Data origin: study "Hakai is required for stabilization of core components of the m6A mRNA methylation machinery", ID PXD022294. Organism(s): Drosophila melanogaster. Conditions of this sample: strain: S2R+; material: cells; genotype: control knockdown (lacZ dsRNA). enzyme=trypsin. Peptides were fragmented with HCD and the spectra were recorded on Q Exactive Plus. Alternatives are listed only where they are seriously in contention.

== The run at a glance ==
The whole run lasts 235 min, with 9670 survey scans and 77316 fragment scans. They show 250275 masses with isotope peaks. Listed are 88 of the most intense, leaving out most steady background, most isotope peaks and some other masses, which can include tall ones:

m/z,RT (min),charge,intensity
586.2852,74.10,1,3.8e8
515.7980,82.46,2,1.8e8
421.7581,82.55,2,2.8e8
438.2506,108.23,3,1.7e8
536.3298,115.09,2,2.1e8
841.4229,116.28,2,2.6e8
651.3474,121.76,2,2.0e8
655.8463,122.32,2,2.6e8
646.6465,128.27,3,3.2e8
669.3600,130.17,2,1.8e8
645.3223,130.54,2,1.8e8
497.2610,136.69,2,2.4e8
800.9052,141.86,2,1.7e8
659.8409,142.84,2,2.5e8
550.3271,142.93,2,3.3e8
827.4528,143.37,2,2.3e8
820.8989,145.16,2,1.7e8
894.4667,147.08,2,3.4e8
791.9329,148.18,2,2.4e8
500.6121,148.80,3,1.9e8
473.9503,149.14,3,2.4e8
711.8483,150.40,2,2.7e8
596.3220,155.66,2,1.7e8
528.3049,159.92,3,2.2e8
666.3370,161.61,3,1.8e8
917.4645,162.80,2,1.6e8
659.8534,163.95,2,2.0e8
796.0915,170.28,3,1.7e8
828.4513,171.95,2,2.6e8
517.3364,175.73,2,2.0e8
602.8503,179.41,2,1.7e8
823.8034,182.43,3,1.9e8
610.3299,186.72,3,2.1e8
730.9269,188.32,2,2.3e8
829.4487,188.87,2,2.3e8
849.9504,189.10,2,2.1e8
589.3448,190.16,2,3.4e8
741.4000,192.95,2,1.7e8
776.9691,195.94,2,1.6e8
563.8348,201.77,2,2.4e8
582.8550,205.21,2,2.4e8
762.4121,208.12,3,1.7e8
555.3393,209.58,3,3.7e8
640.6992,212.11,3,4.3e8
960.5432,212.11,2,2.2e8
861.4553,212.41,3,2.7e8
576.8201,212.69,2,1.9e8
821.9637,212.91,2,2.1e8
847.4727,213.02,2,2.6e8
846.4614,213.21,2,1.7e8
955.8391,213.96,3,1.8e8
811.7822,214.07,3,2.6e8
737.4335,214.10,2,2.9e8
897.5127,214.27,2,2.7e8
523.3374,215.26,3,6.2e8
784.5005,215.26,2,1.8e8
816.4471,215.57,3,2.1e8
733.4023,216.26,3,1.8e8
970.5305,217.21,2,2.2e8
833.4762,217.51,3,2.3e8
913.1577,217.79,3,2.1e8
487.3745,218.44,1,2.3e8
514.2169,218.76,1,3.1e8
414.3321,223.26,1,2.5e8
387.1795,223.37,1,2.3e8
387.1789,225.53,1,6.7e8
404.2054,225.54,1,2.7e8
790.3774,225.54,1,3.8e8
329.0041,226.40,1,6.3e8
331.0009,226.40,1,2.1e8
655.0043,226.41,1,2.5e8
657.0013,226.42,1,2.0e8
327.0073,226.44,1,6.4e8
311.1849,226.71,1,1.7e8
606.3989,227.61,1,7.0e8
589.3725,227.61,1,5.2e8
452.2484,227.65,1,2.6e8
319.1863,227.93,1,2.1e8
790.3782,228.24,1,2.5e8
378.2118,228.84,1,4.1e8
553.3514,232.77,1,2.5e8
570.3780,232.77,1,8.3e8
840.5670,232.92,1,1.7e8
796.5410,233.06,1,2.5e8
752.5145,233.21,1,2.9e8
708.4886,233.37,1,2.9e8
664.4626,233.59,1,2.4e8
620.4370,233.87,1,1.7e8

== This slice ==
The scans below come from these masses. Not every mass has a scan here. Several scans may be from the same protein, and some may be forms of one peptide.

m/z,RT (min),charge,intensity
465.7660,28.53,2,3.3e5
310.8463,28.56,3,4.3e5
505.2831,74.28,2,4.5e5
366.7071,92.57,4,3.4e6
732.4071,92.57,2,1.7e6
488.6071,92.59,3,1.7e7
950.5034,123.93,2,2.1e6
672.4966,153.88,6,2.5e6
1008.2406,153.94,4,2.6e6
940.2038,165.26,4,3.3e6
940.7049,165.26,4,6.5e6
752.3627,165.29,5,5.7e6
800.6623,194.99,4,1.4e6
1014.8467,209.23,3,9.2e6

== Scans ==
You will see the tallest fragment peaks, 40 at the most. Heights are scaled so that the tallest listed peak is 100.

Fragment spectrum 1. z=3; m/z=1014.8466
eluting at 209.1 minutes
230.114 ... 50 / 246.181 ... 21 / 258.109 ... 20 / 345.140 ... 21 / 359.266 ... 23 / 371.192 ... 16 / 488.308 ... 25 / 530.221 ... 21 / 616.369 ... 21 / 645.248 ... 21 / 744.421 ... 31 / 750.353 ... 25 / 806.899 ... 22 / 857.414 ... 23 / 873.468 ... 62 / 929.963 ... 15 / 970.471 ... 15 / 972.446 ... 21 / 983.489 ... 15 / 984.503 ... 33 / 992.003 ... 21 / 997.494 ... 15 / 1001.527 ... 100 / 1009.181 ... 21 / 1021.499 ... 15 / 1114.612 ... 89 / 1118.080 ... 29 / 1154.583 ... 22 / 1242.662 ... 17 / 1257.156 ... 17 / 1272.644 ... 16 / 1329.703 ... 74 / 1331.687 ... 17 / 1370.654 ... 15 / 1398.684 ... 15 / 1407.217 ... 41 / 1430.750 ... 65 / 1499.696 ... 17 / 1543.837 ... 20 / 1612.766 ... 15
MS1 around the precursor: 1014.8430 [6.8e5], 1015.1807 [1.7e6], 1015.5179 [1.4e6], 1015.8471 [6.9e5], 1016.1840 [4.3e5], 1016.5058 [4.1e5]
Suggested sequence: TQDNADLEQKVQELTSQLQEQQELVK, firm, 99%
From: Protein lava lamp (lva, Q8MSS1)
Interpreted peaks: 1001.53 (y8); 1114.61 (y9); 1329.70 (y11); 1430.75 (y12); 873.47 (y7); 230.11 (b2); 1407.22 (y24++); 984.50 (y8-NH3); 744.42 (y6); 488.31 (y4); 750.35 (b13++); 359.27 (y3); 857.41 (b15++); 806.90 (b14++); 616.37 (y5); 246.18 (y2); 530.22 (b5); 645.25 (b6); 345.14 (b3); 258.11 (int EQ); 1543.84 (y13); 1257.16 (y21++); 1242.66 (y10); 1499.70 (b13); 371.19 (int LEQ); 1370.65 (b12); 1021.50 (b18++)

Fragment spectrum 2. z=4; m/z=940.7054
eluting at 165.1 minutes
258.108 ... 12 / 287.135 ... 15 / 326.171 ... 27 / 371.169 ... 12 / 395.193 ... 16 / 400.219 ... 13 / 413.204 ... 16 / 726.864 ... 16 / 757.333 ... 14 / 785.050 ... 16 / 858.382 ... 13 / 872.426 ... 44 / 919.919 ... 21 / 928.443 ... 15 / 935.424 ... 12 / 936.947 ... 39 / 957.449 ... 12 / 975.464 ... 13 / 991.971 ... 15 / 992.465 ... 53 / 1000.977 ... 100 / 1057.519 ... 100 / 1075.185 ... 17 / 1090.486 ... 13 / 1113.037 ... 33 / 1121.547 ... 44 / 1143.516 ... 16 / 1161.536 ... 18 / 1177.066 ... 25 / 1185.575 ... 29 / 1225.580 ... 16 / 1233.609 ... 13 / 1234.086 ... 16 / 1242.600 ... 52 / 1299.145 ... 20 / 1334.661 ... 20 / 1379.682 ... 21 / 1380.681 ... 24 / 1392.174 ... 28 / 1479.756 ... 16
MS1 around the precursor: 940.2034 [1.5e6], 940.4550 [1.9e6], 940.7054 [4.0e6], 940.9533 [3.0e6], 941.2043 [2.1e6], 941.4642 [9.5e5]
Suggested sequence: ELTSSQETVDALNQQIQEYQGLEHAHKEEQFK with an M+2 precursor, good, 90%
From: Protein lava lamp (lva, Q8MSS1)
Interpreted peaks: 1057.52 (y17++); 1000.98 (y16++); 992.47 (y16-NH3++); 1242.60 (y20++); 872.43 (y14++); 1121.55 (y18++); 936.95 (y15++); 1113.04 (y18-NH3++); 1185.58 (y19++); 1392.17 (y23++); 326.17 (b3-H2O); 1177.07 (y19-NH3++); 1299.15 (y21++); 1334.66 (y22++); 1161.54 (b11); 1143.52 (b11-H2O); 726.86 (y12++); 413.20 (b4-H2O); 1234.09 (y20-NH3++); 928.44 (y23+++); 991.97 (y16-H2O++); 757.33 (b7-H2O); 975.46 (b9); 1090.49 (b10); 858.38 (b8-H2O); 258.11 (int QE); 957.45 (b9-H2O); 371.17 (int NQQ)

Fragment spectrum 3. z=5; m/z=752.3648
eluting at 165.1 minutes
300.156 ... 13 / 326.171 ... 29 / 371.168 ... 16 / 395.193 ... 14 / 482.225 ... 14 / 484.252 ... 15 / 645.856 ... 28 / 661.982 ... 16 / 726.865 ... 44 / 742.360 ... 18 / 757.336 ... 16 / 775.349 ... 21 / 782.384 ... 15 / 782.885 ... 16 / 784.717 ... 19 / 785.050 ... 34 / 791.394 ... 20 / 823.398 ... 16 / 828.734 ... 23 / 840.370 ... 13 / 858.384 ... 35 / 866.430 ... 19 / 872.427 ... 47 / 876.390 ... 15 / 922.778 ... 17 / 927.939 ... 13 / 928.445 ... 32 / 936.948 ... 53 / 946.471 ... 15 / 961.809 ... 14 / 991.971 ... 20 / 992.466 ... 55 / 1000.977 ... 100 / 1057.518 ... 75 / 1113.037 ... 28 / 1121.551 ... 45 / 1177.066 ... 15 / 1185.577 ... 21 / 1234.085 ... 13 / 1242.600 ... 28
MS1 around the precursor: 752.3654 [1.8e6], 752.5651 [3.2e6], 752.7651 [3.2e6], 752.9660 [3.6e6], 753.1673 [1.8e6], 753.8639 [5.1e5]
Suggested sequence: ELTSSQETVDALNQQIQEYQGLEHAHKEEQFK, good, 90%
From: Protein lava lamp (lva, Q8MSS1)
Interpreted peaks: 1000.98 (y16++); 1057.52 (y17++); 992.47 (y16-NH3++); 936.95 (y15++); 872.43 (y14++); 1121.55 (y18++); 726.87 (y12++); 858.38 (b8-H2O); 928.45 (y23+++); 326.17 (b3-H2O); 1113.04 (y18-NH3++); 1242.60 (y20++); 828.73 (y20+++); 775.35 (b7); 1185.58 (y19++); 991.97 (y16-H2O++); 791.39 (y6-NH3); 866.43 (y21+++); 757.34 (b7-H2O); 371.17 (int NQQ); 782.89 (y13-NH3++ isotope); 484.25 (int LNQQ); 1177.07 (y19-NH3++); 782.38 (y13-NH3++); 876.39 (b8); 927.94 (y15-H2O++); 300.16 (int DAL); 1234.09 (y20-NH3++)

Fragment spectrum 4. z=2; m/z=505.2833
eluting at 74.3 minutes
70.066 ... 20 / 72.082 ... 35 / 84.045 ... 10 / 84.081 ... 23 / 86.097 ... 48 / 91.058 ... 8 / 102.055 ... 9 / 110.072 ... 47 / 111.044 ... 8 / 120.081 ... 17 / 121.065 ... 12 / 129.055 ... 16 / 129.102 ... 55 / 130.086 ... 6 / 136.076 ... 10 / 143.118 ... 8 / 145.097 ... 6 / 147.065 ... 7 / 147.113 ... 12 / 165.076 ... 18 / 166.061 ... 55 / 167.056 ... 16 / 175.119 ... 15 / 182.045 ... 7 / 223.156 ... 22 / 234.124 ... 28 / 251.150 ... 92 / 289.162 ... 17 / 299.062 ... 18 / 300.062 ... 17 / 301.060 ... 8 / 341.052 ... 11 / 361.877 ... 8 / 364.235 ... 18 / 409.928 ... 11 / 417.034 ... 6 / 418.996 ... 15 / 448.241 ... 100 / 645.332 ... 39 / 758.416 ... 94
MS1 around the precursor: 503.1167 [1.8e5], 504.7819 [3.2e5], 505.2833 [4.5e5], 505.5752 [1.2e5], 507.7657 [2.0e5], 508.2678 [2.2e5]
Suggested sequence: IHLNLENR with an M+1 precursor, firm, 99%
From: Protein lava lamp (lva, Q8MSS1)
Interpreted peaks: 448.24 (y7++); 758.42 (y6); 251.15 (b2); 86.10 (imm. L/I); 110.07 (imm. H); 645.33 (y5); 223.16 (a2); 364.24 (b3); 289.16 (y2); 175.12 (y1); 84.05 (imm. E-H2O); 102.06 (imm. E)

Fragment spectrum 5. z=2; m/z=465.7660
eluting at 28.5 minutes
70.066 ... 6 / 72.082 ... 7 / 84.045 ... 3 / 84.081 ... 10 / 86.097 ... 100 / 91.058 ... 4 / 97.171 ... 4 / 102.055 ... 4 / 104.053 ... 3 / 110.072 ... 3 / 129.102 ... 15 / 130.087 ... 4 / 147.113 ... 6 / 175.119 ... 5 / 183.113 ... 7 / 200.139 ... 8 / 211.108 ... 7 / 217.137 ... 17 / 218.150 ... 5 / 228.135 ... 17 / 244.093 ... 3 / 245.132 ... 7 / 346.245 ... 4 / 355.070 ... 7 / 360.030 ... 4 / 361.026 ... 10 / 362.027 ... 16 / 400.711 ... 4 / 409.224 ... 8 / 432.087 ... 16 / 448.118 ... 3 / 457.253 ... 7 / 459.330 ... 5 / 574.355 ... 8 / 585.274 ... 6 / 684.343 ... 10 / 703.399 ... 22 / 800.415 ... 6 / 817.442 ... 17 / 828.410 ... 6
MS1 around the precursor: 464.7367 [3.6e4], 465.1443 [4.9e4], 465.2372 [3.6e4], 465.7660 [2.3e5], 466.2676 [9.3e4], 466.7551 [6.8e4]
Suggested sequence: LNEDLKAK, firm, 99%
From: Protein lava lamp (lva, Q8MSS1)
Interpreted peaks: 86.10 (imm. L/I); 703.40 (y6); 228.14 (b2); 817.44 (y7); 129.10 (y1-H2O); 84.08 (imm. K-NH3); 200.14 (a2); 409.22 (y7++); 574.36 (y5); 457.25 (p-NH3++); 211.11 (b2-NH3); 800.42 (y7-NH3); 147.11 (y1); 459.33 (y4); 218.15 (y2); 102.06 (imm. E); 346.25 (y3); 400.71 (y7-NH3++); 130.09 (y1-NH3); 244.09 (int NE); 84.05 (imm. E-H2O)

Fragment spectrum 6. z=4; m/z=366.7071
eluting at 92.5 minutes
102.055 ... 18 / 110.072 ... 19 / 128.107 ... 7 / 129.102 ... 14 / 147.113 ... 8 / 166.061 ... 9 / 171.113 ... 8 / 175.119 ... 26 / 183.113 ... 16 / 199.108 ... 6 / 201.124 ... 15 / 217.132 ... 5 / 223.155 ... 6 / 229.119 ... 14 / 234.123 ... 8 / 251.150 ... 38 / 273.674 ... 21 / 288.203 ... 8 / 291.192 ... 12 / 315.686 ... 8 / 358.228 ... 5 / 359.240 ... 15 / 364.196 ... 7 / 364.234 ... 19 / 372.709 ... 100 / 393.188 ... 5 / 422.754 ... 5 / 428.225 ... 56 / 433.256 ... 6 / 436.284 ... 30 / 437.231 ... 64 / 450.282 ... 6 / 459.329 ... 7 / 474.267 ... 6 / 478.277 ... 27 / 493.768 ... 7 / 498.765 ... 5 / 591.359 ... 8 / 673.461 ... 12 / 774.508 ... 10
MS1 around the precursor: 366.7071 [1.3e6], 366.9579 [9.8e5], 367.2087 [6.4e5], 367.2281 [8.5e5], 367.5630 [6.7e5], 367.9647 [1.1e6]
Suggested sequence: IHLNLENRDALR, firm, 99%
From: Protein lava lamp (lva, Q8MSS1)
Interpreted peaks: 372.71 (y6++); 437.23 (y7++); 428.23 (y7-H2O++); 251.15 (b2); 478.28 (b4); 175.12 (y1); 364.23 (b3); 110.07 (imm. H); 102.06 (imm. E); 359.24 (y3); 315.69 (y5++); 591.36 (b5); 288.20 (y2); 493.77 (y8++); 364.20 (y6-NH3++); 450.28 (a4); 223.16 (a2); 474.27 (y4)

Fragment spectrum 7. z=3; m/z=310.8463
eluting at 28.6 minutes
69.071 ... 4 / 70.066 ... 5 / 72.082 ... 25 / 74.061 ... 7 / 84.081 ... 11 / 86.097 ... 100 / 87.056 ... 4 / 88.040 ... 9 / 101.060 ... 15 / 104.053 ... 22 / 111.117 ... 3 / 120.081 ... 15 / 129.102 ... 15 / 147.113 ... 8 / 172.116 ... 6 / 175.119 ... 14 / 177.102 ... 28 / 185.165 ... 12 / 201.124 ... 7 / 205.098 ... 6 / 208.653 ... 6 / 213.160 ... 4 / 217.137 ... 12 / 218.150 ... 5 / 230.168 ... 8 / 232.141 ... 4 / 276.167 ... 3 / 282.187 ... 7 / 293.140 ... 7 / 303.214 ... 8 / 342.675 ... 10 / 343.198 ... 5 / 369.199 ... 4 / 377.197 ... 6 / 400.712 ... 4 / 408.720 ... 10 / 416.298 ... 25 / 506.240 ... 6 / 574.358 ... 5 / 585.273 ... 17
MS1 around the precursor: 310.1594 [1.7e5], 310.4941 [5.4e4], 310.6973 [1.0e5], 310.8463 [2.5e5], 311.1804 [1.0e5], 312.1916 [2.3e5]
Same neutral mass as scan 5, at another charge and at about the same time. The peaks in common include that scan's y1, y2 and y5.
Suggested sequence: LNEDLKAK, firm, 98%
From: Protein lava lamp (lva, Q8MSS1)
Interpreted peaks: 86.10 (imm. L/I); 129.10 (y1-H2O); 84.08 (imm. K-NH3); 88.04 (imm. D); 230.17 (y4++); 147.11 (y1); 201.12 (y2-NH3); 74.06 (y1++); 574.36 (y5); 218.15 (y2); 343.20 (y6-H2O++); 400.71 (y7-NH3++); 87.06 (imm. N)

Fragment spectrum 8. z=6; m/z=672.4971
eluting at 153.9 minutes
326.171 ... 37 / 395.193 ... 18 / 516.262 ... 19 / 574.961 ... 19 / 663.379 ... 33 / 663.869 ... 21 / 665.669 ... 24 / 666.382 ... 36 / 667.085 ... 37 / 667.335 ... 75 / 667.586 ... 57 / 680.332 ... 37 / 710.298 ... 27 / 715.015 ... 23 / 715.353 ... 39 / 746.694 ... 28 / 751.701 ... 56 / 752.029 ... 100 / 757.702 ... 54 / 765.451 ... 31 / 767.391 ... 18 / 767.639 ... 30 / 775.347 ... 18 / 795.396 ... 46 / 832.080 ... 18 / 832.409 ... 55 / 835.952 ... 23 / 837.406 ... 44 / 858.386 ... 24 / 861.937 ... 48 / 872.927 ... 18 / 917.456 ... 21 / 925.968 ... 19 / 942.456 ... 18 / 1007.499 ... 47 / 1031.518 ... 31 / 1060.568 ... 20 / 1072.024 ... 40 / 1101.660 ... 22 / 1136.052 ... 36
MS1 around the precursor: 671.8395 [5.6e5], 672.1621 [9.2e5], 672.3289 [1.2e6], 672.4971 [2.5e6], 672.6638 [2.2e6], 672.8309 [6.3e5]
Suggested sequence: ELTSSQETVDALNQQIQEYQGLEHAHKEEQFKNR with an M+2 precursor, tentative, 55%
From: Protein lava lamp (lva, Q8MSS1), if the peptide is right
Interpreted peaks: 757.70 (y18+++); 861.94 (y14++); 1007.50 (y16++); 795.40 (y19+++); 1072.02 (y17++); 715.35 (y17+++ isotope); 326.17 (b3-H2O); 1136.05 (y18++); 858.39 (b8-H2O); 715.02 (y17+++); 917.46 (y15-NH3++); 574.96 (y14+++); 925.97 (y15++); 775.35 (b7)

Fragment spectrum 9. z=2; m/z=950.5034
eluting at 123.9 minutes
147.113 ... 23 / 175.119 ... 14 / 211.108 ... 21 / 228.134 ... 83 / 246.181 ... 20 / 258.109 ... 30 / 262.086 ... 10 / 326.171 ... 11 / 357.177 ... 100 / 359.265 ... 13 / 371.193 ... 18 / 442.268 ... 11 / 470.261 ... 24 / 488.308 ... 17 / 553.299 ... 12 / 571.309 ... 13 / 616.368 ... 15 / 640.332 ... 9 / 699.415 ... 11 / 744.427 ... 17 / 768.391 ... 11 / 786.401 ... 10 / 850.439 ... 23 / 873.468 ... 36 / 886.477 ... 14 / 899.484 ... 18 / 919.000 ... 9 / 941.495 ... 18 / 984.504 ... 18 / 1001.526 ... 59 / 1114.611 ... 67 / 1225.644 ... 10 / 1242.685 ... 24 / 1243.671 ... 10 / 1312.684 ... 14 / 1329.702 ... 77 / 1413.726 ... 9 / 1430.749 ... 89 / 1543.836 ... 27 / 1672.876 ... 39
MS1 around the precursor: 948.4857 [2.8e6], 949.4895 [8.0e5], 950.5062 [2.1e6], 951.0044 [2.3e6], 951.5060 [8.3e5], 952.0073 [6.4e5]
Compared with scan 1, this peptide measures about 1142.53 Da lighter. The peaks in common include that scan's y5, y6, y7, y8, y9, y11, y12 and y13. Moved by the same mass: scan 1's b12 to 228.13 (b2 here), b13 to 357.18 (b3 here).
Suggested sequence: VQELTSQLQEQQELVK, firm, 99%
From: Protein lava lamp (lva, Q8MSS1)
Interpreted peaks: 357.18 (b3); 1430.75 (y12); 228.13 (b2); 1329.70 (y11); 1114.61 (y9); 1001.53 (y8); 1672.88 (y14); 873.47 (y7); 258.11 (int QE); 1543.84 (y13); 470.26 (b4); 147.11 (y1); 211.11 (b2-NH3); 246.18 (y2); 984.50 (y8-NH3); 899.48 (b8); 371.19 (int QEL); 941.50 (p-H2O++); 744.43 (y6); 488.31 (y4); 616.37 (y5); 1312.68 (y11-NH3); 359.27 (y3); 571.31 (b5); 553.30 (b5-H2O); 768.39 (b7-H2O); 442.27 (a4); 1225.64 (y10-NH3); 786.40 (b7); 640.33 (b6-H2O); 1413.73 (y12-NH3)

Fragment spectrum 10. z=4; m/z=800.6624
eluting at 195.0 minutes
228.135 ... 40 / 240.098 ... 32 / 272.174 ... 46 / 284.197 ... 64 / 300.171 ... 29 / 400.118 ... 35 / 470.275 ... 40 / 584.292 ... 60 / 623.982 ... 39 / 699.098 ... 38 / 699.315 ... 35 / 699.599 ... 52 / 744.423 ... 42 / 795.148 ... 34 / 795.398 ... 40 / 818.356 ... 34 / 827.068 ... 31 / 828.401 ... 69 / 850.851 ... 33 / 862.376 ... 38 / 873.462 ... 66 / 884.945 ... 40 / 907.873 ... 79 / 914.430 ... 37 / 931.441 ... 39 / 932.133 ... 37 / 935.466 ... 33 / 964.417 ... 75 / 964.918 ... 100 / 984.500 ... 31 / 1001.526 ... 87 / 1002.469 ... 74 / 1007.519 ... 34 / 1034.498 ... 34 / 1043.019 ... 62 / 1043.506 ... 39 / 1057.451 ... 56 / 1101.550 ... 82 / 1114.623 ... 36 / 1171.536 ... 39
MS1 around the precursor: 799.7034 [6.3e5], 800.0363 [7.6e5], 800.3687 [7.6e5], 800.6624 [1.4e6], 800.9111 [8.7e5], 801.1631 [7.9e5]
Suggested sequence: RTQDNADLEQKVQELTSQLQEQQELVK with an M+1 precursor, good, 90%
From: Protein lava lamp (lva, Q8MSS1)
Interpreted peaks: 1001.53 (y8); 828.40 (b14++); 873.46 (y7); 1043.02 (b18++); 744.42 (y6); 884.95 (b15++); 623.98 (b16+++); 1171.54 (b10); 914.43 (b8); 1114.62 (y9); 1034.50 (b18-NH3++); 935.47 (b16++); 984.50 (y8-NH3); 300.17 (y5-NH3++)

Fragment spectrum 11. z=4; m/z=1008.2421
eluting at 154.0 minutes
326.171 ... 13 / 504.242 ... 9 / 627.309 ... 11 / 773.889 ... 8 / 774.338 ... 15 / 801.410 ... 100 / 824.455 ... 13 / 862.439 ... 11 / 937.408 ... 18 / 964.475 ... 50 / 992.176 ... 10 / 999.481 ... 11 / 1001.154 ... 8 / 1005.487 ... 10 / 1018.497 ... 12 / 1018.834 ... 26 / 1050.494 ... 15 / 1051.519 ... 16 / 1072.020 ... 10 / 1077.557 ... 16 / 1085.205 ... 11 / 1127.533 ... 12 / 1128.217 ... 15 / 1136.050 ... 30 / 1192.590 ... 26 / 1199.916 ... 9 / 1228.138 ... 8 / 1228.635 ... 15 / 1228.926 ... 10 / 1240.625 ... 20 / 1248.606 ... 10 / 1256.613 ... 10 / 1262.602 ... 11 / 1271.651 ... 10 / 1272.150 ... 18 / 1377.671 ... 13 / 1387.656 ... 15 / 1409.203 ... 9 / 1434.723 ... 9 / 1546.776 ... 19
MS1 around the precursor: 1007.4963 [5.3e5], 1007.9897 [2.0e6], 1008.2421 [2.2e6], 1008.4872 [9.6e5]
Suggested sequence: ELTSSQETVDALNQQIQEYQGLEHAHKEEQFKNR with an M+2 precursor, good, 90%
From: Protein lava lamp (lva, Q8MSS1)
Interpreted peaks: 1136.05 (y18++); 1192.59 (y19++); 1018.83 (y25+++ isotope); 1051.52 (y26+++); 1128.22 (y28+++); 326.17 (b3-H2O); 1377.67 (y22++); 1018.50 (y25+++); 1127.53 (y18-NH3++); 1262.60 (y32+++); 1085.21 (y27+++); 1072.02 (y17++); 1256.61 (y20++); 1228.93 (y31+++); 1199.92 (y30+++)

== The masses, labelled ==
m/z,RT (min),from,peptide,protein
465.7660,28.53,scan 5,LNEDLKAK,lva
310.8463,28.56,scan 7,LNEDLKAK,lva
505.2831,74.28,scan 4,IHLNLENR with an M+1 precursor,lva
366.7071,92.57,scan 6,IHLNLENRDALR,lva
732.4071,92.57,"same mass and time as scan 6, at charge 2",IHLNLENRDALR,lva
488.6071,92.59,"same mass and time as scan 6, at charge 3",IHLNLENRDALR,lva
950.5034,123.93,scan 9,VQELTSQLQEQQELVK,lva
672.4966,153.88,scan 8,ELTSSQETVDALNQQIQEYQGLEHAHKEEQFKNR with an M+2 precursor (uncertain),"lva, if the peptide is right"
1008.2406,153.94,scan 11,ELTSSQETVDALNQQIQEYQGLEHAHKEEQFKNR with an M+2 precursor,lva
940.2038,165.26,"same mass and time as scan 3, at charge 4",ELTSSQETVDALNQQIQEYQGLEHAHKEEQFK,lva
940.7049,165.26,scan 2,ELTSSQETVDALNQQIQEYQGLEHAHKEEQFK with an M+2 precursor,lva
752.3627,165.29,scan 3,ELTSSQETVDALNQQIQEYQGLEHAHKEEQFK,lva
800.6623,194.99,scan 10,RTQDNADLEQKVQELTSQLQEQQELVK with an M+1 precursor,lva
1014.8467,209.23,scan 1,TQDNADLEQKVQELTSQLQEQQELVK,lva

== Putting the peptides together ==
- Scans 1, 2, 3, 4, 5, 6, 7, 9, 10 and 11: 8 peptides of Protein lava lamp (lva, Q8MSS1). These scans cover residues 1044-1077, 1093-1119 and 1145-1164 of its 2779 residues. Scan 8 may belong here too.